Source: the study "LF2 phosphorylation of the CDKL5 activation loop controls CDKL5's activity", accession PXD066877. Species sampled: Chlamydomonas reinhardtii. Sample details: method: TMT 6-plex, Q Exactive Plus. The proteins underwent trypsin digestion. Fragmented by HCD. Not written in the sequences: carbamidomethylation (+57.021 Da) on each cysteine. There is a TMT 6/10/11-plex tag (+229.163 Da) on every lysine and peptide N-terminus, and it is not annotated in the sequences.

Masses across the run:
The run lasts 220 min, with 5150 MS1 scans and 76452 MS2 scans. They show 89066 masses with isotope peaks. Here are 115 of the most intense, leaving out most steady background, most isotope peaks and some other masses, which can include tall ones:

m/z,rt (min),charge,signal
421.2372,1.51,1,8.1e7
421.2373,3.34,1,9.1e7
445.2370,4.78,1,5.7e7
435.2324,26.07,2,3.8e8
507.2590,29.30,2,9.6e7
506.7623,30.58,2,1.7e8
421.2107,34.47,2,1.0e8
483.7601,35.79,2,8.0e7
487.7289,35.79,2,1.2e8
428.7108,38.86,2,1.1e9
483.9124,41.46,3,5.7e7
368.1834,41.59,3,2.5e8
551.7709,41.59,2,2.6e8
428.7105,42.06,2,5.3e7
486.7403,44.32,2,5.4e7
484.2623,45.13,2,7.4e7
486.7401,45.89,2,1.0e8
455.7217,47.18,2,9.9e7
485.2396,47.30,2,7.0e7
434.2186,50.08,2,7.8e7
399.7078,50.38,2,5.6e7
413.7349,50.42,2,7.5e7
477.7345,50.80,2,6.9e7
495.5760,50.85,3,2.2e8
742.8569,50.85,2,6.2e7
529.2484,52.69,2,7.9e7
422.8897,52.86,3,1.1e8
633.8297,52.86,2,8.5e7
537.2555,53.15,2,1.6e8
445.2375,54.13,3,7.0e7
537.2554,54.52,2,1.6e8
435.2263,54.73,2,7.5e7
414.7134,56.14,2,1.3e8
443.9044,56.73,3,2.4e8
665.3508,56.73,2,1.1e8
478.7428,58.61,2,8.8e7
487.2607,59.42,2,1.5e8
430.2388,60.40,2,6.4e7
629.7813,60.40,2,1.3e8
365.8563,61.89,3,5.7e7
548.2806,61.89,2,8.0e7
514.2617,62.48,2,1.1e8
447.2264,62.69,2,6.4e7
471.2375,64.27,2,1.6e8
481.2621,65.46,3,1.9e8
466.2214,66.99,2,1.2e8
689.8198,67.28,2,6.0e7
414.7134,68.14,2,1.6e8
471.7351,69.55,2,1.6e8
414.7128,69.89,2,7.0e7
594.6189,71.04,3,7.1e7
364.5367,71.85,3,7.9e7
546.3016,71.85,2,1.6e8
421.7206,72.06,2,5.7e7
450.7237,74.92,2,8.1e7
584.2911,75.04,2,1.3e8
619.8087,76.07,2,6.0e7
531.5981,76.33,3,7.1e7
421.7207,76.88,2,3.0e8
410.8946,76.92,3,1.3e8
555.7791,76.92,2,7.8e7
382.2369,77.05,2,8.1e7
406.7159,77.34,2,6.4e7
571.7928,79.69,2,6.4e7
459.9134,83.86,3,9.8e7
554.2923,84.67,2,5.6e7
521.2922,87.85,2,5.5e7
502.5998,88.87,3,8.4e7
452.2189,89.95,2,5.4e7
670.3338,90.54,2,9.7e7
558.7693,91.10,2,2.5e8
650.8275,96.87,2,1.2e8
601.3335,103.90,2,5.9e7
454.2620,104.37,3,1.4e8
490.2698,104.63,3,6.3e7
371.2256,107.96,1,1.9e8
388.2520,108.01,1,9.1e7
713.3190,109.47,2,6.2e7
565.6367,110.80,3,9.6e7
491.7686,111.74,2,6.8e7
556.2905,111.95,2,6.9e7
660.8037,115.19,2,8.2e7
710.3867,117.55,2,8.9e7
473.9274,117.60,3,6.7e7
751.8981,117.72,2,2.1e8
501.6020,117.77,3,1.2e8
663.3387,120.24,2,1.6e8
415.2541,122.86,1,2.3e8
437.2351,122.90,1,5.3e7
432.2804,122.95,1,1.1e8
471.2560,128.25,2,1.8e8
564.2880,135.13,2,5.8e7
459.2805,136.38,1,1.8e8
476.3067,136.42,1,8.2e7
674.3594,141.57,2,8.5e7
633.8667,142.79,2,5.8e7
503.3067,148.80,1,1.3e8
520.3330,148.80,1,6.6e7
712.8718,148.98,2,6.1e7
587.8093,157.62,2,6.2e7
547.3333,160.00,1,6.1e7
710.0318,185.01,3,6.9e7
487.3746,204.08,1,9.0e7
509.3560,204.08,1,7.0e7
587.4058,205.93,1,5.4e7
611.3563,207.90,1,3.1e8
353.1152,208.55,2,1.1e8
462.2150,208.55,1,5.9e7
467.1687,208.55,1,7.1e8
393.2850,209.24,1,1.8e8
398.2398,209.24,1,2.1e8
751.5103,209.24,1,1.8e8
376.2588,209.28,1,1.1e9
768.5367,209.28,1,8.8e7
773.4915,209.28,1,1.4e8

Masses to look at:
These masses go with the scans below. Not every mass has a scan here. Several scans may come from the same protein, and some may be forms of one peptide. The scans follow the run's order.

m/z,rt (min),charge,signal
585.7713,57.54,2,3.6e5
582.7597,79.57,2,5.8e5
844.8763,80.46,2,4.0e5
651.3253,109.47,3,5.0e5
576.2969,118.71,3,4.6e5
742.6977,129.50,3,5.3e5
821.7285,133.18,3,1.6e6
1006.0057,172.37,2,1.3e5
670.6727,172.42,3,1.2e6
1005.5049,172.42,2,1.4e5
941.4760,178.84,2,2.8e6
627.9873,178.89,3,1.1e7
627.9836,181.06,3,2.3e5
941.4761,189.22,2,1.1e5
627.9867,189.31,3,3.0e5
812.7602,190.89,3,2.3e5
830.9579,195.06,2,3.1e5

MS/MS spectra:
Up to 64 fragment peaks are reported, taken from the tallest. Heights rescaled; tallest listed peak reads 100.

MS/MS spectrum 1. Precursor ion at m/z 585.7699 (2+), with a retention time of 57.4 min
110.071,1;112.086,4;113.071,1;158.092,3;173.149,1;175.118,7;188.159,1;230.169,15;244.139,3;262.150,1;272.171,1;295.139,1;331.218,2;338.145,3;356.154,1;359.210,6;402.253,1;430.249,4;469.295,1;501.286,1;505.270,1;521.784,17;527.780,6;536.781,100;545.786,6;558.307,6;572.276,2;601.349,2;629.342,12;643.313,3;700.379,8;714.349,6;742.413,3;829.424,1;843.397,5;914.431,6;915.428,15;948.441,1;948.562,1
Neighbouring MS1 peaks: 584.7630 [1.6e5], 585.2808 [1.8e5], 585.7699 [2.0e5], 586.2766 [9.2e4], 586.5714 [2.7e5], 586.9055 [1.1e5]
Putative peptide: EAAGAAES(ph)R, probability 99%
Source protein: Methyltransferase type 11 domain-containing protein (CHLRE_08g362700v5, A0A2K3DGL3)
Identified fragments: 175.118 y1+ +R | 359.210 b1+ +E | 430.249 b2+ +A | 501.286 b3+ +A | 558.307 b4+ +G | 629.342 b5+ +A | 700.379 b6+ +A | 829.424 b7+ +E | 158.092 y1-NH3+ | 244.139 y2-H3PO4+ | 572.276 y6-H3PO4+ | 643.313 y7-H3PO4+ | 714.349 y8-H3PO4+ | 331.218 a1+ | 402.253 a2+ | 601.349 a5+ | 536.781 precursor-H3PO4++ | 112.086 imm(R-NH3) | 230.169 tag ion

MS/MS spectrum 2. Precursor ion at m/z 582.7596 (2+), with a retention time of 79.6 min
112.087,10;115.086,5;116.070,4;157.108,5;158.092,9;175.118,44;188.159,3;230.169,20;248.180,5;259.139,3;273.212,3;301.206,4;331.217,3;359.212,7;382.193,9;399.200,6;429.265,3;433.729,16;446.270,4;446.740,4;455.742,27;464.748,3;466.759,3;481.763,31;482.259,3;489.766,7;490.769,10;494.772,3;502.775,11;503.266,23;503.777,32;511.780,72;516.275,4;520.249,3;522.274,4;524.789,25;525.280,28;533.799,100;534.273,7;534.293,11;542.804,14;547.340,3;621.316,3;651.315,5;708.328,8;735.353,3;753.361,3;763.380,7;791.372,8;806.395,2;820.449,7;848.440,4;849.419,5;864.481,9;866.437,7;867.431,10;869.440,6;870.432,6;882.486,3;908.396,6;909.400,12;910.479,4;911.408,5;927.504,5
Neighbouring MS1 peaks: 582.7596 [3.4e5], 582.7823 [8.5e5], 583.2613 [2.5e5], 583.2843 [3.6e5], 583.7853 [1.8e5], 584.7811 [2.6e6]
Putative peptide: EYES(ph)ATR, probability 70% or anything else, probability 30%
Source protein: Uncharacterized protein (CHLRE_08g375050v5, A8IZF3), if the peptide is right
Identified fragments: 175.118 y1+ +R | 359.212 b1+ +E | 522.274 b2+ +Y | 651.315 b3+ +E | 157.108 y1-H2O+ | 158.092 y1-NH3+ | 259.139 y2-NH3+ | 708.328 y6-H3PO4+ | 791.372 b5-H3PO4+ | 331.217 a1+ | 112.087 imm(R-NH3) | 230.169 tag ion

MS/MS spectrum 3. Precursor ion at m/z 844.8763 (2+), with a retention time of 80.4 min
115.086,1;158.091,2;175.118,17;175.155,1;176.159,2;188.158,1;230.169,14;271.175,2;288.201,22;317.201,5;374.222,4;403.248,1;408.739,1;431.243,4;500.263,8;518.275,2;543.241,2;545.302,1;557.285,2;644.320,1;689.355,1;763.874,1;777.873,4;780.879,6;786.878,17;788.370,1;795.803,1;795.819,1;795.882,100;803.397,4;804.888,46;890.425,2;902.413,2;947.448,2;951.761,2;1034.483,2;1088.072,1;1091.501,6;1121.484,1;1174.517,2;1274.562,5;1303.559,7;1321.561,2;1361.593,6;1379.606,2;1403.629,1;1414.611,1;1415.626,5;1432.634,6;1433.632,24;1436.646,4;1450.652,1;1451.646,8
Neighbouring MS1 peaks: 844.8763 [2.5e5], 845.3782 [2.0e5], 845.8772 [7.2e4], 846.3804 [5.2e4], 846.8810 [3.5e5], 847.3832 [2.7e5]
Putative peptide: SGGS(ph)GSGSGGGSGAELR, probability 98%
Source protein: Diphthine--ammonia ligase (CHLRE_01g033091v5, A0A2K3E6V0)
Identified fragments: 175.118 y1+ +R | 288.201 y2+ +L | 545.302 y5+ +GAE | 689.355 y7+ +GS | 803.397 y9+ +GG | 890.425 y10+ +S | 947.448 y11+ +G | 1034.483 y12+ +S | 1091.501 y13+ +G | 317.201 b1+ +S | 374.222 b2+ +G | 431.243 b3+ +G | 158.091 y1-NH3+ | 271.175 y2-NH3+ | 1274.562 y16-H3PO4+ | 500.263 b4-H3PO4+ | 557.285 b5-H3PO4+ | 644.320 b6-H3PO4+ | 788.370 b8-H3PO4+ | 902.413 b10-H3PO4+ | 1174.517 b14-H3PO4+ | 1303.559 b15-H3PO4+ | 403.248 a3+ | 795.882 precursor-H3PO4++ | 230.169 tag ion

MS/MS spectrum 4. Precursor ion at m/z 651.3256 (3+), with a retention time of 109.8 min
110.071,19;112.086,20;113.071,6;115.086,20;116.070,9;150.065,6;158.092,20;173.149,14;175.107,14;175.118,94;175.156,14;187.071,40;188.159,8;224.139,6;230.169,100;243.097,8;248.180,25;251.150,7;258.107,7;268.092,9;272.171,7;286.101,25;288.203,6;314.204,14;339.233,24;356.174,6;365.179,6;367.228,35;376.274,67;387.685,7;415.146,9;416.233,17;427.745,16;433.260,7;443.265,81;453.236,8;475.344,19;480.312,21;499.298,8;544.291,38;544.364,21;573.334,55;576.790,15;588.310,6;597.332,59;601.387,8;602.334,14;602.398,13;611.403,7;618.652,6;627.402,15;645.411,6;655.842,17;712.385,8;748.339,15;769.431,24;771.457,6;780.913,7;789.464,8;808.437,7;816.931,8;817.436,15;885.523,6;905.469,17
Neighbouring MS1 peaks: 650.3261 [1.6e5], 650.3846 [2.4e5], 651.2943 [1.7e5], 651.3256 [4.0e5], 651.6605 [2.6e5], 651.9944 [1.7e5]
Putative peptide: HLT(ph)GSM(ox)DVGRPSTLR, probability 55% or HLTGS(ph)M(ox)DVGRPSTLR, probability 35%
The doubt is over which residue is modified.
Source protein: Uncharacterized protein (CHLRE_08g375050v5, A8IZF3)
Identified fragments (best match): 175.118 y1+ +R | 288.203 y2+ +L | 573.334 y5+ +PST | 885.523 y8+ +VGR | 443.265 y8++ | 367.228 b1+ +H | 480.312 b2+ +L | 158.092 y1-NH3+ | 769.431 y7-NH3+ | 339.233 a1+ | 110.071 imm(H) | 112.086 imm(R-NH3) | 230.169 tag ion

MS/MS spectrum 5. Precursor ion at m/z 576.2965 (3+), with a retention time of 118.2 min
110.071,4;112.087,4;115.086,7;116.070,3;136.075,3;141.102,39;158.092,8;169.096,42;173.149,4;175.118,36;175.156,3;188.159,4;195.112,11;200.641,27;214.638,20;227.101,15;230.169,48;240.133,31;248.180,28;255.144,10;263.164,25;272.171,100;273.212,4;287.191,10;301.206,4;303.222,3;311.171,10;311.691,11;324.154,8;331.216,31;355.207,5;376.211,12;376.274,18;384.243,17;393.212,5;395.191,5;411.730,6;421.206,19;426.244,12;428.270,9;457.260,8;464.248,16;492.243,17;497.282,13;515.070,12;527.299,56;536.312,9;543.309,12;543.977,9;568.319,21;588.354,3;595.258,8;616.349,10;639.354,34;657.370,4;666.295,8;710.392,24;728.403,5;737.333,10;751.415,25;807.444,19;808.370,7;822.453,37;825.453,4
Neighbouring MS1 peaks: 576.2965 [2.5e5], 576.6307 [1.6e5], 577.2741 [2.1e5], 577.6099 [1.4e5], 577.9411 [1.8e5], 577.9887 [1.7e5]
Putative peptide: TPPPEAPAAAAAT(ph)PR, probability 99%
Source protein: Methyltransferase type 11 domain-containing protein (CHLRE_08g362700v5, A0A2K3DGL3)
Identified fragments: 175.118 y1+ +R | 272.171 y2+ +P | 595.258 y5+ +AAT(ph) | 666.295 y6+ +A | 737.333 y7+ +A | 808.370 y8+ +A | 331.216 b1+ +T | 428.270 b2+ +P | 751.415 b5+ +PPE | 822.453 b6+ +A | 158.092 y1-NH3+ | 255.144 y2-NH3+ | 355.207 y3-H3PO4+ | 426.244 y4-H3PO4+ | 497.282 y5-H3PO4+ | 568.319 y6-H3PO4+ | 639.354 y7-H3PO4+ | 710.392 y8-H3PO4+ | 807.444 y9-H3PO4+ | 303.222 a1+ | 141.102 int. AP-CO | 169.096 int. AP | 195.112 int. PP | 227.101 int. PE | 240.133 int. APA | 311.171 int. APAA | 324.154 int. PPE | 395.191 int. PPEA | 421.206 int. PPPE | 492.243 int. PPPEA | 112.087 imm(R-NH3) | 230.169 tag ion

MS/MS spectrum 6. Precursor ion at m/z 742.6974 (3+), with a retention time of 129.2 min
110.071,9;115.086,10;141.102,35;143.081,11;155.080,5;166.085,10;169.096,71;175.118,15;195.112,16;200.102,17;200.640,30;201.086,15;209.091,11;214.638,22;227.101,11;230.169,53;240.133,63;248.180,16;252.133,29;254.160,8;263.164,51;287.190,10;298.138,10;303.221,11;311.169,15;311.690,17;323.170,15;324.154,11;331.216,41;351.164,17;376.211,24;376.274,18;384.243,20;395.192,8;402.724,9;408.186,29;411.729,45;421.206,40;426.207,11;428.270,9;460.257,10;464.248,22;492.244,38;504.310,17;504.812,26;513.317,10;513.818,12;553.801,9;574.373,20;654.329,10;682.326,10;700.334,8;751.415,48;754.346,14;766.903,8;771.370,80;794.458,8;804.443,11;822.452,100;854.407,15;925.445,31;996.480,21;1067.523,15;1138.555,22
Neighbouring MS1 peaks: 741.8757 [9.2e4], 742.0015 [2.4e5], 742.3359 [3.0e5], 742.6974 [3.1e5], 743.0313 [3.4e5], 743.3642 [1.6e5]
Compared with scan 5, the neutral mass is about 499.20 Da heavier. The peaks in common include that scan's b1+, b2+, b5+ and b6+. Shifted by that mass: that scan's y2+ to 771.370 (y8+ here).
Putative peptide: TPPPEAPAAAAAT(ph)PRGDAGQA, probability 99%
Source protein: Methyltransferase type 11 domain-containing protein (CHLRE_08g362700v5, A0A2K3DGL3)
Identified fragments: 771.370 y8+ | 331.216 b1+ +T | 428.270 b2+ +P | 751.415 b5+ +PPE | 822.452 b6+ +A | 200.102 y2-H2O+ | 201.086 y2-NH3+ | 754.346 y8-NH3+ | 854.407 y9-H3PO4+ | 925.445 y10-H3PO4+ | 996.480 y11-H3PO4+ | 1067.523 y12-H3PO4+ | 1138.555 y13-H3PO4+ | 804.443 b6-H2O+ | 303.221 a1+ | 794.458 a6+ | 240.133 int. APA | 298.138 int. PEA | 311.169 int. APAA | 324.154 int. PPE | 395.192 int. PPEA | 421.206 int. PPPE | 426.207 int. PRGD | 492.244 int. PPPEA | 230.169 tag ion

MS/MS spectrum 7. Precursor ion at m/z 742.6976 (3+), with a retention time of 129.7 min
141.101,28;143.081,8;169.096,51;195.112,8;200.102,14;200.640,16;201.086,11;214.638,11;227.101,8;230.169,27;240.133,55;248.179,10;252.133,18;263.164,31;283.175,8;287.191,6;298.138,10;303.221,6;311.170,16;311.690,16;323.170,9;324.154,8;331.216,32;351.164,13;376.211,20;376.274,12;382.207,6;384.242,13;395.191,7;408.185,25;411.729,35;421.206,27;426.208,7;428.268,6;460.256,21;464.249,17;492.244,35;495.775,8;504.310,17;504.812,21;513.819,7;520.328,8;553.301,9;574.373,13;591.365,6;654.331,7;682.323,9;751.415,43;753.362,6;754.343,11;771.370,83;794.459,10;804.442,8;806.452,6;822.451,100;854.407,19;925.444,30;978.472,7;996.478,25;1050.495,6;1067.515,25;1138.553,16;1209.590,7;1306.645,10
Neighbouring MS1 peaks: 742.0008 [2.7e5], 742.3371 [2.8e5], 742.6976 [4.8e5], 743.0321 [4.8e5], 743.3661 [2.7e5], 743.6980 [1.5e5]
The same precursor as scan 6. Shared peaks include that scan's b1+, b2+, b5+, b6+ and y8+.
Putative peptide: TPPPEAPAAAAAT(ph)PRGDAGQA, probability 99%
Source protein: Methyltransferase type 11 domain-containing protein (CHLRE_08g362700v5, A0A2K3DGL3)
Identified fragments: 771.370 y8+ | 331.216 b1+ +T | 428.268 b2+ +P | 751.415 b5+ +PPE | 822.451 b6+ +A | 200.102 y2-H2O+ | 201.086 y2-NH3+ | 753.362 y8-H2O+ | 754.343 y8-NH3+ | 854.407 y9-H3PO4+ | 925.444 y10-H3PO4+ | 996.478 y11-H3PO4+ | 1067.515 y12-H3PO4+ | 1138.553 y13-H3PO4+ | 1209.590 y14-H3PO4+ | 1306.645 y15-H3PO4+ | 804.442 b6-H2O+ | 303.221 a1+ | 794.459 a6+ | 240.133 int. APA | 298.138 int. PEA | 311.170 int. APAA | 324.154 int. PPE | 382.207 int. PAAAA | 395.191 int. PPEA | 421.206 int. PPPE | 426.208 int. PRGD | 492.244 int. PPPEA | 230.169 tag ion

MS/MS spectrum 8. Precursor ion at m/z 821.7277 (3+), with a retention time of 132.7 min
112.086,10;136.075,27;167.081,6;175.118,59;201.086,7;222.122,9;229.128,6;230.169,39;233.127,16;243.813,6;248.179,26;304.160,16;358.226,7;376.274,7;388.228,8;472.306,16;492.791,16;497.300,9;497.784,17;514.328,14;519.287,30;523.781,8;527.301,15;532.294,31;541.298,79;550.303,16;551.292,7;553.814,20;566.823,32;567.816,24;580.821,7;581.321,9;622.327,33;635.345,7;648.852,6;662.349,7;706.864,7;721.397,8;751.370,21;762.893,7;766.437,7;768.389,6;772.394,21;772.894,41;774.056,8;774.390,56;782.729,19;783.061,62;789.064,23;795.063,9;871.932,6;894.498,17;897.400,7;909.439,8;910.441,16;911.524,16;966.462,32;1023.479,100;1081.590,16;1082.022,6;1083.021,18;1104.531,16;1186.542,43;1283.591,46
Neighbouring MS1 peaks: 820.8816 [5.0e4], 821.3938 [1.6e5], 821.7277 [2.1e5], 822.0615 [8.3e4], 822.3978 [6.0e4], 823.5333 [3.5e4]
Putative peptide: QRPATAGT(ph)SPYGGSAEAYAAAR picked at isotope +1, probability 60% or QRPATAGTS(ph)PYGGSAEAYAAAR picked at isotope +1, probability 35%
The doubt is over which residue is modified.
Source protein: Uncharacterized protein (CHLRE_08g375050v5, A8IZF3)
Identified fragments (best match): 175.118 y1+ +R | 388.228 y4+ +AAA | 551.292 y5+ +Y | 622.327 y6+ +A | 751.370 y7+ +E | 909.439 y9+ +SA | 966.462 y10+ +G | 1023.479 y11+ +G | 1186.542 y12+ +Y | 1283.591 y13+ +P | 358.226 b1+ +Q | 514.328 b2+ +R | 911.524 b7+ | 229.128 y2-NH3+ | 497.300 b2-NH3+ | 766.437 b5-NH3+ | 894.498 b7-NH3+ | 497.784 b8-H3PO4++ | 1081.590 b9-H3PO4+ | 541.298 b9-H3PO4++ | 871.932 b16-H3PO4++ | 201.086 int. AE | 112.086 imm(R-NH3) | 136.075 imm(Y) | 230.169 tag ion | 910.441 y9+ iso1

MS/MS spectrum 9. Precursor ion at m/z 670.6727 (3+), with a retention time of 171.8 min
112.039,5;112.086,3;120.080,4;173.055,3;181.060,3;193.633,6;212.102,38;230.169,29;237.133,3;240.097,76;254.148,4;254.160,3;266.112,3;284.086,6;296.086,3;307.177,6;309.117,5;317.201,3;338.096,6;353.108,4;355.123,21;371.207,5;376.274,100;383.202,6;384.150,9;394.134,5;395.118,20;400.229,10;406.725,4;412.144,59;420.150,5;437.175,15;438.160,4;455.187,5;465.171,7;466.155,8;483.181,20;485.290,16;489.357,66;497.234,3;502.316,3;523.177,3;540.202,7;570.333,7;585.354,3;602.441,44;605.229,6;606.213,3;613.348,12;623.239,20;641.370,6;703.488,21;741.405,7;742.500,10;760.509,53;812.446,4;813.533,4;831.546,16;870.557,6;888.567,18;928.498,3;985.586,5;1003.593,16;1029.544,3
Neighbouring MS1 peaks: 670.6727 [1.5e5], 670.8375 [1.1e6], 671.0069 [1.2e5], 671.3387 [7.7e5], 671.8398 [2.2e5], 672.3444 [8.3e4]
Putative peptide: SPAQQAATAS(ph)FAGLPRQ, probability 70% or SPAQQAAT(ph)ASFAGLPRQ, probability 20%
The doubt is over which residue is modified.
Source protein: Uncharacterized protein (CHLRE_08g375050v5, A8IZF3)
Identified fragments (best match): 400.229 y3+ +PRQ | 570.333 y5+ +GL | 641.370 y6+ +A | 317.201 b1+ +S | 485.290 b3+ +PA | 613.348 b4+ +Q | 741.405 b5+ +Q | 812.446 b6+ +A | 383.202 y3-NH3+ | 928.498 y9-H3PO4+ | 1029.544 y10-H3PO4+ | 585.354 a4+ | 112.086 imm(R-NH3) | 120.080 imm(F) | 230.169 tag ion

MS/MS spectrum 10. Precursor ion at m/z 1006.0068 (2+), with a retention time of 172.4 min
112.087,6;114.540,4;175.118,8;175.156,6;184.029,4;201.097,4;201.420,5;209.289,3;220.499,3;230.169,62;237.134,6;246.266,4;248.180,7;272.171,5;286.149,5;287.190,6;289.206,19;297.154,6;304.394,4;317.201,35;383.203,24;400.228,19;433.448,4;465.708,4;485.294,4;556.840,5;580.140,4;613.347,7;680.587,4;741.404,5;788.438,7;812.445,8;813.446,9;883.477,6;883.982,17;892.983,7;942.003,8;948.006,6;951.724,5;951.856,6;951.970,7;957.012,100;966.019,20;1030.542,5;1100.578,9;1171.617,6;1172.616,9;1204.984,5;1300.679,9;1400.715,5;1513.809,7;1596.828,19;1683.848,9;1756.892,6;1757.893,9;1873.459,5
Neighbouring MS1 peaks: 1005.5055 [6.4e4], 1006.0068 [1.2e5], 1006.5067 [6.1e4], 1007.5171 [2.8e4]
Putative peptide: SPAQQAAT(ph)ASFAGLPRQ picked at isotope +1, probability 50% or SPAQQAATAS(ph)FAGLPRQ picked at isotope +1, probability 45%
The doubt is over which residue is modified.
Source protein: Uncharacterized protein (CHLRE_08g375050v5, A8IZF3)
Identified fragments (best match): 400.228 y3+ +PRQ | 788.438 y7+ | 317.201 b1+ +S | 485.294 b3+ +PA | 613.347 b4+ +Q | 741.404 b5+ +Q | 812.445 b6+ +A | 883.477 b7+ +A | 286.149 y2-NH3+ | 383.203 y3-NH3+ | 1100.578 y11-H3PO4+ | 1171.617 y12-H3PO4+ | 289.206 a1+ | 297.154 int. PAQ | 112.087 imm(R-NH3) | 230.169 tag ion | 813.446 b6+ iso1 | 1172.616 y12-H3PO4+ iso1

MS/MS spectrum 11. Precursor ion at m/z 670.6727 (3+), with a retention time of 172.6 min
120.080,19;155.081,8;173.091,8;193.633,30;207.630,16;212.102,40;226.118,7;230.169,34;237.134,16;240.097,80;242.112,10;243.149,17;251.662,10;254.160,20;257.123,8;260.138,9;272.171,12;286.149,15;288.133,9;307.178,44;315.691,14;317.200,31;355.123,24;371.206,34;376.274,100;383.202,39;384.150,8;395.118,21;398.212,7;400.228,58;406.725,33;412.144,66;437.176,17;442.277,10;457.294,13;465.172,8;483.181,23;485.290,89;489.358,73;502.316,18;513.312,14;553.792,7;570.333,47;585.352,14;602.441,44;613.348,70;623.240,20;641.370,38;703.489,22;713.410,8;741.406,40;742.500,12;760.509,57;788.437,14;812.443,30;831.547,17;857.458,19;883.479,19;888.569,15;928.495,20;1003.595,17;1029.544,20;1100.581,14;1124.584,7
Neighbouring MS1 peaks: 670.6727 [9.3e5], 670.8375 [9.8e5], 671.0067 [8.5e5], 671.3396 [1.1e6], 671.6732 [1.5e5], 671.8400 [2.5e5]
Putative peptide: SPAQQAATAS(ph)FAGLPRQ, probability 95%
Source protein: Uncharacterized protein (CHLRE_08g375050v5, A8IZF3)
Identified fragments: 400.228 y3+ +PRQ | 513.312 y4+ +L | 570.333 y5+ +G | 641.370 y6+ +A | 788.437 y7+ +F | 317.200 b1+ +S | 485.290 b3+ +PA | 613.348 b4+ +Q | 741.406 b5+ +Q | 812.443 b6+ +A | 883.479 b7+ +A | 286.149 y2-NH3+ | 383.202 y3-NH3+ | 857.458 y8-H3PO4+ | 928.495 y9-H3PO4+ | 1029.544 y10-H3PO4+ | 1100.581 y11-H3PO4+ | 1124.584 b10-H3PO4+ | 457.294 a3+ | 585.352 a4+ | 713.410 a5+ | 120.080 imm(F) | 230.169 tag ion

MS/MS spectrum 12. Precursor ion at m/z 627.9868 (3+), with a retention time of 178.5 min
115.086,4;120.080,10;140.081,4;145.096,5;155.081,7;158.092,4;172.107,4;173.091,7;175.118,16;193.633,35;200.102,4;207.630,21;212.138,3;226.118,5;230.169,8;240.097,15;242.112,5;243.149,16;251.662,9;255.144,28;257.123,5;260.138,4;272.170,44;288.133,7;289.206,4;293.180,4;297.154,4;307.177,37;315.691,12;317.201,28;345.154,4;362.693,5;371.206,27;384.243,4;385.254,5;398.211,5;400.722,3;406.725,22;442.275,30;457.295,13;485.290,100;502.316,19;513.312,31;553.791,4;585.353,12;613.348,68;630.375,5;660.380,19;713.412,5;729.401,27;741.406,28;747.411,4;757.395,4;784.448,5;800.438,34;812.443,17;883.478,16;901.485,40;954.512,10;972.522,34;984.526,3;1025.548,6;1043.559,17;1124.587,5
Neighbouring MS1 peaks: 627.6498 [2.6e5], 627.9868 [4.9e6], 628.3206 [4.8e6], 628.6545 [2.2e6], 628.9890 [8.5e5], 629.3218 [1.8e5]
Compared with scan 11, the neutral mass is about 128.06 Da lighter. The peaks in common include that scan's b1+, b3+, b4+, b5+, b6+ and b7+. Shifted by that mass: scan 11's y3+ to 272.170 (y2+ here), y4+ to 385.254 (y3+ here), y5+ to 442.275 (y4+ here), y6+ to 513.312 (y5+ here), y7+ to 660.380 (y6+ here).
Putative peptide: SPAQQAATAS(ph)FAGLPR, probability 99%
Source protein: Uncharacterized protein (CHLRE_08g375050v5, A8IZF3)
Identified fragments: 175.118 y1+ +R | 272.170 y2+ +P | 385.254 y3+ +L | 442.275 y4+ +G | 513.312 y5+ +A | 660.380 y6+ +F | 317.201 b1+ +S | 485.290 b3+ +PA | 613.348 b4+ +Q | 741.406 b5+ +Q | 812.443 b6+ +A | 883.478 b7+ +A | 984.526 b8+ +T | 158.092 y1-NH3+ | 255.144 y2-NH3+ | 729.401 y7-H3PO4+ | 800.438 y8-H3PO4+ | 400.722 y8-H3PO4++ | 901.485 y9-H3PO4+ | 972.522 y10-H3PO4+ | 1043.559 y11-H3PO4+ | 1124.587 b10-H3PO4+ | 289.206 a1+ | 457.295 a3+ | 585.353 a4+ | 713.412 a5+ | 784.448 a6+ | 145.096 int. AT-CO | 155.081 int. AT-H2O | 172.107 int. AQ-CO | 173.091 int. AT | 200.102 int. AQ | 257.123 int. QQ | 297.154 int. PAQ | 120.080 imm(F) | 230.169 tag ion

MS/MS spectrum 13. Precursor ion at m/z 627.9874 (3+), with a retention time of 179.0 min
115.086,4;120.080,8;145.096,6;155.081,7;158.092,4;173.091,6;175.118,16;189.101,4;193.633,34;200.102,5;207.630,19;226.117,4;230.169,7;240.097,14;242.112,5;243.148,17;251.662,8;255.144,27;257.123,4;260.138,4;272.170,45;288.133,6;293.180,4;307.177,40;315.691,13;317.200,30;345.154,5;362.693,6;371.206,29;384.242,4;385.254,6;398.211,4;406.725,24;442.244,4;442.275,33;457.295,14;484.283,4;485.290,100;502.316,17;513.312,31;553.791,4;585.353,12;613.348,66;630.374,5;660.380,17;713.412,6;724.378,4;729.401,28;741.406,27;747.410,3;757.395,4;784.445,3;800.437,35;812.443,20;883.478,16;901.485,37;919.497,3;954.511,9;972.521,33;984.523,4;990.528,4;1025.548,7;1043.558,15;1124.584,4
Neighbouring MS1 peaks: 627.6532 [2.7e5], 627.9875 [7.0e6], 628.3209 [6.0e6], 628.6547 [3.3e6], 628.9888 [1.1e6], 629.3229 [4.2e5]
The same precursor as scan 12. Shared peaks include that scan's b7+, b8+, y1+, y2+, y3+, y4+, y5+ and y6+.
Putative peptide: SPAQQAATAS(ph)FAGLPR, probability 99%
Source protein: Uncharacterized protein (CHLRE_08g375050v5, A8IZF3)
Identified fragments: 175.118 y1+ +R | 272.170 y2+ +P | 385.254 y3+ +L | 442.275 y4+ +G | 513.312 y5+ +A | 660.380 y6+ +F | 317.200 b1+ +S | 485.290 b3+ +PA | 613.348 b4+ +Q | 741.406 b5+ +Q | 812.443 b6+ +A | 883.478 b7+ +A | 984.523 b8+ +T | 158.092 y1-NH3+ | 255.144 y2-NH3+ | 729.401 y7-H3PO4+ | 800.437 y8-H3PO4+ | 901.485 y9-H3PO4+ | 972.521 y10-H3PO4+ | 1043.558 y11-H3PO4+ | 724.378 b5-NH3+ | 1124.584 b10-H3PO4+ | 457.295 a3+ | 585.353 a4+ | 713.412 a5+ | 784.445 a6+ | 145.096 int. AT-CO | 155.081 int. AT-H2O | 173.091 int. AT | 200.102 int. AQ | 257.123 int. QQ | 120.080 imm(F) | 230.169 tag ion

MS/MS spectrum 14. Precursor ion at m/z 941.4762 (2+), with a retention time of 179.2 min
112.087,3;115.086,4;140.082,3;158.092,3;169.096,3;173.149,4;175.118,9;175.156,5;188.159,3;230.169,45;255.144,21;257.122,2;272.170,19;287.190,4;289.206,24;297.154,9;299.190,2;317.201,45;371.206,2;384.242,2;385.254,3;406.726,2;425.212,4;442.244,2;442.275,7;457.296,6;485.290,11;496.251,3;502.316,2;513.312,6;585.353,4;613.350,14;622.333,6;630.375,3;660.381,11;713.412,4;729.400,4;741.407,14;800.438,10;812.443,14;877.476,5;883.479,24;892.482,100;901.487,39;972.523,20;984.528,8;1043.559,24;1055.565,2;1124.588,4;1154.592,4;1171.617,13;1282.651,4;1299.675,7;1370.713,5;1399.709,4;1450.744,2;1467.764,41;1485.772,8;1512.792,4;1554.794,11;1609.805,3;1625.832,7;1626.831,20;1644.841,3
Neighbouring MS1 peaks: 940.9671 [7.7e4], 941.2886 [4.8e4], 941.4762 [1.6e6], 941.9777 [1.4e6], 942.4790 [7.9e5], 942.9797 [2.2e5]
Same neutral mass as scan 12, in a different charge state. Shared peaks include that scan's b7+, b8+, y1+, y2+, y3+, y4+, y5+ and y6+.
Putative peptide: SPAQQAATAS(ph)FAGLPR, probability 99%
Source protein: Uncharacterized protein (CHLRE_08g375050v5, A8IZF3)
Identified fragments: 175.118 y1+ +R | 272.170 y2+ +P | 385.254 y3+ +L | 442.275 y4+ +G | 513.312 y5+ +A | 660.381 y6+ +F | 317.201 b1+ +S | 485.290 b3+ +PA | 613.350 b4+ +Q | 741.407 b5+ +Q | 812.443 b6+ +A | 883.479 b7+ +A | 984.528 b8+ +T | 1055.565 b9+ +A | 158.092 y1-NH3+ | 255.144 y2-NH3+ | 729.400 y7-H3PO4+ | 800.438 y8-H3PO4+ | 901.487 y9-H3PO4+ | 972.523 y10-H3PO4+ | 1043.559 y11-H3PO4+ | 1171.617 y12-H3PO4+ | 1299.675 y13-H3PO4+ | 1370.713 y14-H3PO4+ | 1467.764 y15-H3PO4+ | 1124.588 b10-H3PO4+ | 1399.709 b13-H3PO4+ | 1512.792 b14-H3PO4+ | 289.206 a1+ | 457.296 a3+ | 585.353 a4+ | 713.412 a5+ | 892.482 precursor-H3PO4++ | 169.096 int. PA | 257.122 int. QQ | 297.154 int. PAQ | 425.212 int. PAQQ | 496.251 int. PAQQA | 112.087 imm(R-NH3) | 230.169 tag ion

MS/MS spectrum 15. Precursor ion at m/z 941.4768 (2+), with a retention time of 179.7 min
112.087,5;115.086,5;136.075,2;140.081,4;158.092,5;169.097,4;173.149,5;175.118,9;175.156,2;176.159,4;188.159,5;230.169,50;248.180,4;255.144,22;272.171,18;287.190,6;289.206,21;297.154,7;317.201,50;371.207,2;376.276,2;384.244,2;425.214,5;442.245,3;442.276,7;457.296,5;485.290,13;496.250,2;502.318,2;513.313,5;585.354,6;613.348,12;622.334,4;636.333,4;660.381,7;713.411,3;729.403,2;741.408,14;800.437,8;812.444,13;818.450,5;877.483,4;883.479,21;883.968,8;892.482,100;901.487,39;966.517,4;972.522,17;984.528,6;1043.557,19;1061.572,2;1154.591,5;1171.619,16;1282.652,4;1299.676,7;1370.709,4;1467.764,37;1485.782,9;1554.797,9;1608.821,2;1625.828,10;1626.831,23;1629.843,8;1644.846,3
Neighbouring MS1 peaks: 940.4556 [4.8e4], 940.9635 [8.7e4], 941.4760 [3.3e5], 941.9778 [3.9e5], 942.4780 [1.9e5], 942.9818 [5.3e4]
The same neutral mass as scan 12, in a different charge state. The peaks in common include scan 12's b6+, b7+, b8+, y1+, y2+, y4+, y5+ and y6+.
Putative peptide: SPAQQAATAS(ph)FAGLPR, probability 98%
Source protein: Uncharacterized protein (CHLRE_08g375050v5, A8IZF3)
Identified fragments: 175.118 y1+ +R | 272.171 y2+ +P | 442.276 y4+ +GL | 513.313 y5+ +A | 660.381 y6+ +F | 317.201 b1+ +S | 485.290 b3+ +PA | 613.348 b4+ +Q | 741.408 b5+ +Q | 812.444 b6+ +A | 883.479 b7+ +A | 984.528 b8+ +T | 158.092 y1-NH3+ | 255.144 y2-NH3+ | 729.403 y7-H3PO4+ | 800.437 y8-H3PO4+ | 901.487 y9-H3PO4+ | 972.522 y10-H3PO4+ | 1043.557 y11-H3PO4+ | 1171.619 y12-H3PO4+ | 1299.676 y13-H3PO4+ | 1370.709 y14-H3PO4+ | 1467.764 y15-H3PO4+ | 966.517 b8-H2O+ | 289.206 a1+ | 457.296 a3+ | 585.354 a4+ | 713.411 a5+ | 892.482 precursor-H3PO4++ | 169.097 int. PA | 297.154 int. PAQ | 425.214 int. PAQQ | 496.250 int. PAQQA | 112.087 imm(R-NH3) | 230.169 tag ion

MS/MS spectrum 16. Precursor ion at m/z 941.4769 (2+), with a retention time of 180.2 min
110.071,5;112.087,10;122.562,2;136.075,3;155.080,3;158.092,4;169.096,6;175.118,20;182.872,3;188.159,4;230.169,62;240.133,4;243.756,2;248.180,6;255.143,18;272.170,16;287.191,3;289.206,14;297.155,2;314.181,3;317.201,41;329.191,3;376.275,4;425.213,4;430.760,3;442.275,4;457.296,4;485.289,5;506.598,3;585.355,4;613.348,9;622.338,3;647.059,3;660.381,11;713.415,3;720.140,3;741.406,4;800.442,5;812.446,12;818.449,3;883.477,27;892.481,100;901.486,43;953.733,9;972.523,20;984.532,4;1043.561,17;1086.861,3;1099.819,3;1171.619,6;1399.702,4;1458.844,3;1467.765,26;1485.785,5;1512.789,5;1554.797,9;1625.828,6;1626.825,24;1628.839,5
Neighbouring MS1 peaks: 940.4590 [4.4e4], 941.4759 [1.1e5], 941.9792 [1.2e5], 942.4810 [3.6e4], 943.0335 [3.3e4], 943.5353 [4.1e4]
The same precursor as scan 15. Shared peaks include that scan's b5+, b6+, b7+, b8+, y1+, y2+, y4+ and y6+.
Putative peptide: SPAQQAATAS(ph)FAGLPR, probability 90% or SPAQQAAT(ph)ASFAGLPR, probability 5%
The doubt is over which residue is modified.
Source protein: Uncharacterized protein (CHLRE_08g375050v5, A8IZF3)
Identified fragments (best match): 175.118 y1+ +R | 272.170 y2+ +P | 442.275 y4+ +GL | 660.381 y6+ +FA | 317.201 b1+ +S | 485.289 b3+ +PA | 613.348 b4+ +Q | 741.406 b5+ +Q | 812.446 b6+ +A | 883.477 b7+ +A | 984.532 b8+ +T | 158.092 y1-NH3+ | 255.143 y2-NH3+ | 800.442 y8-H3PO4+ | 901.486 y9-H3PO4+ | 972.523 y10-H3PO4+ | 1043.561 y11-H3PO4+ | 1171.619 y12-H3PO4+ | 1467.765 y15-H3PO4+ | 1399.702 b13-H3PO4+ | 1512.789 b14-H3PO4+ | 289.206 a1+ | 457.296 a3+ | 585.355 a4+ | 713.415 a5+ | 892.481 precursor-H3PO4++ | 169.096 int. PA | 297.155 int. PAQ | 425.213 int. PAQQ | 112.087 imm(R-NH3) | 230.169 tag ion

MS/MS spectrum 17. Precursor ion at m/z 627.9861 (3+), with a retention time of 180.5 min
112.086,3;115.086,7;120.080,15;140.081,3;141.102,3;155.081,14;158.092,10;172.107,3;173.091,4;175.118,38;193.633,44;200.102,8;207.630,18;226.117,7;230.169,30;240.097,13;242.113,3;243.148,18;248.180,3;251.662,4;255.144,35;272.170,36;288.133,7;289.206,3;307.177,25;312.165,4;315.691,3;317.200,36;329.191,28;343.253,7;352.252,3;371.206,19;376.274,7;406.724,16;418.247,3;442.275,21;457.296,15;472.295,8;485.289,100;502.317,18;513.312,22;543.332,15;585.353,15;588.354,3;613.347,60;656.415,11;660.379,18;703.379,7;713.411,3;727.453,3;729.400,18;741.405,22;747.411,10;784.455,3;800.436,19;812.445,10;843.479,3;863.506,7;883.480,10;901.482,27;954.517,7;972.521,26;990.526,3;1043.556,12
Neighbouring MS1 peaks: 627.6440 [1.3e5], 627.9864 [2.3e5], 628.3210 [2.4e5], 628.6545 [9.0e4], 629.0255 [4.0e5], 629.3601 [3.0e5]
The same neutral mass as scan 14, at another charge. Shared peaks include scan 14's b5+, b6+, b7+, y1+, y2+, y4+, y5+ and y6+.
Putative peptide: SPAQQAATAS(ph)FAGLPR, probability 80% or SPAQQAAT(ph)ASFAGLPR, probability 20%
The doubt is over which residue is modified.
Source protein: Uncharacterized protein (CHLRE_08g375050v5, A8IZF3)
Identified fragments (best match): 175.118 y1+ +R | 272.170 y2+ +P | 442.275 y4+ +GL | 513.312 y5+ +A | 660.379 y6+ +F | 317.200 b1+ +S | 485.289 b3+ +PA | 613.347 b4+ +Q | 741.405 b5+ +Q | 812.445 b6+ +A | 883.480 b7+ +A | 158.092 y1-NH3+ | 255.144 y2-NH3+ | 729.400 y7-H3PO4+ | 800.436 y8-H3PO4+ | 901.482 y9-H3PO4+ | 972.521 y10-H3PO4+ | 1043.556 y11-H3PO4+ | 289.206 a1+ | 457.296 a3+ | 585.353 a4+ | 713.411 a5+ | 155.081 int. AT-H2O | 172.107 int. AQ-CO | 173.091 int. AT | 200.102 int. AQ | 112.086 imm(R-NH3) | 120.080 imm(F) | 230.169 tag ion

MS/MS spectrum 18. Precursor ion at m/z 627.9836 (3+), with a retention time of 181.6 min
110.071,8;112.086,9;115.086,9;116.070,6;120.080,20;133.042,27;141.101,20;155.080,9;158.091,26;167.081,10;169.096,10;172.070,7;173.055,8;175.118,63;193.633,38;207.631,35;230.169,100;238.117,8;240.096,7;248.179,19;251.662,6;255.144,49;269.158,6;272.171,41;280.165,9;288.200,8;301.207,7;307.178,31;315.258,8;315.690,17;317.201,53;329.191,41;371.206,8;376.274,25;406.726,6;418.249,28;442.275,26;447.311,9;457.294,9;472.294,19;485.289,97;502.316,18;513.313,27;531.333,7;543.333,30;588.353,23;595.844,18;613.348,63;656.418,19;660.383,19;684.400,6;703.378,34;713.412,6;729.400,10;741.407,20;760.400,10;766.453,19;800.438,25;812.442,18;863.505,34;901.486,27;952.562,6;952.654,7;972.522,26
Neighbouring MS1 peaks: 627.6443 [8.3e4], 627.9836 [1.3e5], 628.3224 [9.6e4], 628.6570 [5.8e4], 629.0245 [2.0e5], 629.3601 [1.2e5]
The same neutral mass as scan 14, in a different charge state, but 2 min later. The peaks in common include scan 14's b4+, b5+, b6+, y1+, y2+, y4+, y5+ and y6+.
Putative peptide: SPAQQAATAS(ph)FAGLPR, probability 95%
Source protein: Uncharacterized protein (CHLRE_08g375050v5, A8IZF3)
Identified fragments: 175.118 y1+ +R | 272.171 y2+ +P | 442.275 y4+ +GL | 513.313 y5+ +A | 660.383 y6+ +F | 317.201 b1+ +S | 485.289 b3+ +PA | 613.348 b4+ +Q | 741.407 b5+ +Q | 812.442 b6+ +A | 158.091 y1-NH3+ | 255.144 y2-NH3+ | 729.400 y7-H3PO4+ | 800.438 y8-H3PO4+ | 901.486 y9-H3PO4+ | 972.522 y10-H3PO4+ | 457.294 a3+ | 713.412 a5+ | 141.101 int. PA-CO | 169.096 int. PA | 112.086 imm(R-NH3) | 120.080 imm(F) | 230.169 tag ion

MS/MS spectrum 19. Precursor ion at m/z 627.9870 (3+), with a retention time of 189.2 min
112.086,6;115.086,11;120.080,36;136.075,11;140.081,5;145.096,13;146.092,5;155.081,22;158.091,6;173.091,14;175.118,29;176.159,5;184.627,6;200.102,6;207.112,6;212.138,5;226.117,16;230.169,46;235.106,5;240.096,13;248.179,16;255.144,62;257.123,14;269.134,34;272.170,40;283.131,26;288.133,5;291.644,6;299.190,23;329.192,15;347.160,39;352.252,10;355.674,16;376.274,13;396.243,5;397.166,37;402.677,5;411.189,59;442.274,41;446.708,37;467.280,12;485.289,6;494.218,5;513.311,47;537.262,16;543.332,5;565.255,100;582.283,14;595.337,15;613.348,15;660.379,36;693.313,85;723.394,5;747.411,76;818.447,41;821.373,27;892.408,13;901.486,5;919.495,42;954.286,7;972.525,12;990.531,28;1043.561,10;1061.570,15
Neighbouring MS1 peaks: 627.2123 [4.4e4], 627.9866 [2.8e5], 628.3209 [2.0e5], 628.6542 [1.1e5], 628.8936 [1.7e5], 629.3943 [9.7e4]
The same neutral mass as scan 16, at another charge, but 9 min later. A modification may sit on another residue here, which would move the fragments between the two sites. Recurring here: that scan's y1+, y2+, y4+ and y6+.
Putative peptide: S(ph)PAQQAATASFAGLPR, probability 99%
Source protein: Uncharacterized protein (CHLRE_08g375050v5, A8IZF3)
Identified fragments: 175.118 y1+ +R | 272.170 y2+ +P | 442.274 y4+ +GL | 513.311 y5+ +A | 660.379 y6+ +F | 747.411 y7+ +S | 818.447 y8+ +A | 919.495 y9+ +T | 990.531 y10+ +A | 1061.570 y11+ +A | 397.166 b1+ +S(ph) | 494.218 b2+ +P | 565.255 b3+ +A | 693.313 b4+ +Q | 821.373 b5+ +Q | 892.408 b6+ +A | 158.091 y1-NH3+ | 255.144 y2-NH3+ | 901.486 y9-H2O+ | 972.525 y10-H2O+ | 1043.561 y11-H2O+ | 396.243 b2-H3PO4+ | 467.280 b3-H3PO4+ | 595.337 b4-H3PO4+ | 723.394 b5-H3PO4+ | 537.262 a3+ | 145.096 int. AT-CO | 155.081 int. AT-H2O | 173.091 int. AT | 200.102 int. AQ | 207.112 int. SF-CO | 235.106 int. SF | 257.123 int. QQ | 112.086 imm(R-NH3) | 120.080 imm(F) | 230.169 tag ion

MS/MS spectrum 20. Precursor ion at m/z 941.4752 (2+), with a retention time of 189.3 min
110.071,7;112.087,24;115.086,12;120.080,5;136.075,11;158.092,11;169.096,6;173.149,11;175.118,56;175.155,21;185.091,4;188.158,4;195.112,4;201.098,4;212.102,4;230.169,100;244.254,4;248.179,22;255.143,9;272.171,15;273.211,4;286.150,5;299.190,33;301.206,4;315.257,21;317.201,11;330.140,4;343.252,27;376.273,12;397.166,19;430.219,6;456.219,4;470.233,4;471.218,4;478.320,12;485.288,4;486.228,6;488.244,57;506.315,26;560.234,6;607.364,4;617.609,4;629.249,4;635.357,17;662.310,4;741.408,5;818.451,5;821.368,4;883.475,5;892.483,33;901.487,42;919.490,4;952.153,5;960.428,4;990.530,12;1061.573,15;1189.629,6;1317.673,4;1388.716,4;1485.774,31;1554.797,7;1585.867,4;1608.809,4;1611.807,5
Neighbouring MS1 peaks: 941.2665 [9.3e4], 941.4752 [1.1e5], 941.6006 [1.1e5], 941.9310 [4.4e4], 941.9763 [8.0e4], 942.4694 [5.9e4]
The same neutral mass as scan 19, at another charge and at about the same time. The peaks in common include that scan's b1+, b5+, y1+, y2+, y8+, y9+, y10+ and y11+.
Putative peptide: S(ph)PAQQAATASFAGLPR, probability 99%
Source protein: Uncharacterized protein (CHLRE_08g375050v5, A8IZF3)
Identified fragments: 175.118 y1+ +R | 272.171 y2+ +P | 818.451 y8+ | 919.490 y9+ +T | 990.530 y10+ +A | 1061.573 y11+ +A | 1189.629 y12+ +Q | 1317.673 y13+ +Q | 1388.716 y14+ +A | 1485.774 y15+ +P | 397.166 b1+ +S(ph) | 821.368 b5+ | 158.092 y1-NH3+ | 255.143 y2-NH3+ | 901.487 y9-H2O+ | 892.483 precursor-H3PO4++ | 112.087 imm(R-NH3) | 120.080 imm(F) | 230.169 tag ion

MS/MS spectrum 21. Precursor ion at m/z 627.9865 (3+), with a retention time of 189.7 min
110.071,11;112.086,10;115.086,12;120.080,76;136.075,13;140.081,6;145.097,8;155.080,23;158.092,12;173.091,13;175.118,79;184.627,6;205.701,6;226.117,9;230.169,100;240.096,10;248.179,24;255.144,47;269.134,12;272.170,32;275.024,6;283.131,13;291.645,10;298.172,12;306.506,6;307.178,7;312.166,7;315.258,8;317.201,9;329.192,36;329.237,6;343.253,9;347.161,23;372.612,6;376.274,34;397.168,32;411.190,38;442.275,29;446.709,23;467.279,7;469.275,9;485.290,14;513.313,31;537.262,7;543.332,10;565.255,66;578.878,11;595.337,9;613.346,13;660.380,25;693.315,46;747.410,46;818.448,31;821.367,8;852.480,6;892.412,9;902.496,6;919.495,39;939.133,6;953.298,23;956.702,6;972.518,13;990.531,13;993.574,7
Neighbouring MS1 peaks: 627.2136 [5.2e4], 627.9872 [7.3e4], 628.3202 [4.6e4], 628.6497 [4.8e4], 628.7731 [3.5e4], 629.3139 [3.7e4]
Same neutral mass as scan 14, in a different charge state, but 11 min later. A modification may sit on another residue here, which would move the fragments between the two sites. Shared peaks include that scan's y1+, y2+, y4+, y5+ and y6+.
Putative peptide: S(ph)PAQQAATASFAGLPR, probability 95%
Source protein: Uncharacterized protein (CHLRE_08g375050v5, A8IZF3)
Identified fragments: 175.118 y1+ +R | 272.170 y2+ +P | 442.275 y4+ +GL | 513.313 y5+ +A | 660.380 y6+ +F | 747.410 y7+ +S | 818.448 y8+ +A | 919.495 y9+ +T | 990.531 y10+ +A | 397.168 b1+ +S(ph) | 565.255 b3+ +PA | 693.315 b4+ +Q | 821.367 b5+ +Q | 892.412 b6+ +A | 158.092 y1-NH3+ | 255.144 y2-NH3+ | 972.518 y10-H2O+ | 467.279 b3-H3PO4+ | 537.262 a3+ | 145.097 int. AT-CO | 155.080 int. AT-H2O | 173.091 int. AT | 112.086 imm(R-NH3) | 120.080 imm(F) | 230.169 tag ion

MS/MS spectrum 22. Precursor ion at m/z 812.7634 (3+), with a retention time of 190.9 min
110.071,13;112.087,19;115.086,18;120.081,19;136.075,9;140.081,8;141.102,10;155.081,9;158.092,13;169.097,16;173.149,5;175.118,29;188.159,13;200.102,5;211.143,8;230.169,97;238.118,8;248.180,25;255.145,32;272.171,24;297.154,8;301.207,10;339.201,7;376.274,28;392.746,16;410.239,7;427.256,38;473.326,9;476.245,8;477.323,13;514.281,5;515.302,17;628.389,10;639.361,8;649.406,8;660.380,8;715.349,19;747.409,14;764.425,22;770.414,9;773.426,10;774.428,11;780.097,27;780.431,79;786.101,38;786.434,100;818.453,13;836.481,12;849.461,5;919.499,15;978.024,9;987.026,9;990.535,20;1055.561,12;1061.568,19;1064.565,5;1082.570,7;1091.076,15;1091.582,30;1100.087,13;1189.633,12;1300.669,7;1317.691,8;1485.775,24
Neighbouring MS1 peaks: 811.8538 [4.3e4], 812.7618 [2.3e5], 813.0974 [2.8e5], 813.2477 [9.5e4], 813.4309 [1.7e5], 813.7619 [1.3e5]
Against scan 13, the neutral mass is about 554.33 Da heavier. The peaks in common include scan 13's y1+, y2+ and y6+.
Putative peptide: PSTLRS(ph)PAQQAATASFAGLPR, probability 90%
Source protein: Uncharacterized protein (CHLRE_08g375050v5, A8IZF3)
Identified fragments: 175.118 y1+ +R | 272.171 y2+ +P | 660.380 y6+ | 747.409 y7+ +S | 818.453 y8+ +A | 919.499 y9+ +T | 990.535 y10+ +A | 1061.568 y11+ +A | 1189.633 y12+ +Q | 1317.691 y13+ +Q | 1485.775 y15+ +PA | 515.302 b3+ +PST | 628.389 b4+ +L | 392.746 b5++ +R | 476.245 b6++ +S(ph) | 158.092 y1-NH3+ | 255.145 y2-NH3+ | 1300.669 y13-NH3+ | 427.256 b6-H3PO4++ | 639.361 b10-H3PO4++ | 715.349 b11-NH3++ | 780.097 precursor-H3PO4+++ | 297.154 int. PAQ | 339.201 int. AGLP | 112.087 imm(R-NH3) | 120.081 imm(F) | 230.169 tag ion

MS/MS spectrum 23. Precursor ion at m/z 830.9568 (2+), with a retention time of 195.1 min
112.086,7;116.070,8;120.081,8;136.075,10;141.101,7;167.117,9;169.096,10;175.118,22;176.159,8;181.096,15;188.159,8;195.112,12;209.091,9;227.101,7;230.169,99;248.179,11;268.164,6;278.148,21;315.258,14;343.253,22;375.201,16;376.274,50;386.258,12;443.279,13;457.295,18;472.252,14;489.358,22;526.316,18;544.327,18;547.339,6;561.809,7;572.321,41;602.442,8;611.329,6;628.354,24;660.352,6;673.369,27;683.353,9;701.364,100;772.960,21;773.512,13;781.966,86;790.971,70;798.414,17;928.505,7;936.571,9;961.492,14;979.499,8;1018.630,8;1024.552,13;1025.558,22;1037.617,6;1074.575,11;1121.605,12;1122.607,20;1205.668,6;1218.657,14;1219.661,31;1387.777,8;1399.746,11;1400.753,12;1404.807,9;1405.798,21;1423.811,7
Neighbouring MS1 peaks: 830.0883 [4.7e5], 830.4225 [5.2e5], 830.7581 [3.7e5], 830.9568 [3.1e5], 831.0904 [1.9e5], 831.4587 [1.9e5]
Putative peptide: LNS(ph)TYGNILK, probability 85% or LNST(ph)YGNILK, probability 15%
The doubt is over which residue is modified.
Source protein: glutathione-disulfide reductase (CHLRE_06g262100v5, A0A2K3DMT3)
Identified fragments (best match): 376.274 y1+ +K | 489.358 y2+ +L | 602.442 y3+ +I | 773.512 y5+ +GN | 936.571 y6+ +Y | 1037.617 y7+ +T | 343.253 b1+ +L | 457.295 b2+ +N | 526.316 b3-H3PO4+ | 961.492 b7-H3PO4+ | 1074.575 b8-H3PO4+ | 315.258 a1+ | 781.966 precursor-H3PO4++ | 136.075 imm(Y) | 230.169 tag ion

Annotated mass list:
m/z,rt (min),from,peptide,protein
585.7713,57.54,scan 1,EAAGAAES(ph)R,Methyltransferase type 11 domain-containing protein (A0A2K3DGL3)
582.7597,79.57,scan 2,EYES(ph)ATR (uncertain),"Uncharacterized protein (A8IZF3), if the peptide is right"
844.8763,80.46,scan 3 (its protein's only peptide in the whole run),SGGS(ph)GSGSGGGSGAELR,Diphthine--ammonia ligase (A0A2K3E6V0) (rests on one peptide)
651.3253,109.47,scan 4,HLT(ph)GSM(ox)DVGRPSTLR (site uncertain),Uncharacterized protein (A8IZF3)
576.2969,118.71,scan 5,TPPPEAPAAAAAT(ph)PR,Methyltransferase type 11 domain-containing protein (A0A2K3DGL3)
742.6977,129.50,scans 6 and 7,TPPPEAPAAAAAT(ph)PRGDAGQA,Methyltransferase type 11 domain-containing protein (A0A2K3DGL3)
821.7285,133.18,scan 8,QRPATAGT(ph)SPYGGSAEAYAAAR picked at isotope +1 (site uncertain),Uncharacterized protein (A8IZF3)
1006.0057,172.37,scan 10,SPAQQAAT(ph)ASFAGLPRQ picked at isotope +1 (site uncertain),Uncharacterized protein (A8IZF3)
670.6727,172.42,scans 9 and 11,SPAQQAATAS(ph)FAGLPRQ,Uncharacterized protein (A8IZF3)
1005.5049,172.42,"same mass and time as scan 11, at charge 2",SPAQQAATAS(ph)FAGLPRQ,Uncharacterized protein (A8IZF3)
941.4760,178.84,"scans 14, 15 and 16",SPAQQAATAS(ph)FAGLPR,Uncharacterized protein (A8IZF3)
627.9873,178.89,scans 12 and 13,SPAQQAATAS(ph)FAGLPR,Uncharacterized protein (A8IZF3)
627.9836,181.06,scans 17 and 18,SPAQQAATAS(ph)FAGLPR,Uncharacterized protein (A8IZF3)
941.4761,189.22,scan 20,S(ph)PAQQAATASFAGLPR,Uncharacterized protein (A8IZF3)
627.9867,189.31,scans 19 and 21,S(ph)PAQQAATASFAGLPR,Uncharacterized protein (A8IZF3)
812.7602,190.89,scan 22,PSTLRS(ph)PAQQAATASFAGLPR,Uncharacterized protein (A8IZF3)
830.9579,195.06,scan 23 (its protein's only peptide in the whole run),LNS(ph)TYGNILK (site uncertain),glutathione-disulfide reductase (A0A2K3DMT3) (rests on one peptide)

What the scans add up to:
- Scans 1, 5, 6 and 7: 3 peptides of Methyltransferase type 11 domain-containing protein (CHLRE_08g362700v5, A0A2K3DGL3). These scans cover residues 244-252 and 300-320 of its 320 residues.
- Scans 4, 8, 9, 10, 11, 12, 13, 14, 15, 16, 17, 18, 19, 20, 21 and 22: 5 peptides of Uncharacterized protein (CHLRE_08g375050v5, A8IZF3). These scans cover residues 207-228 and 256-287 of its 287 residues. Scan 2 may belong here too.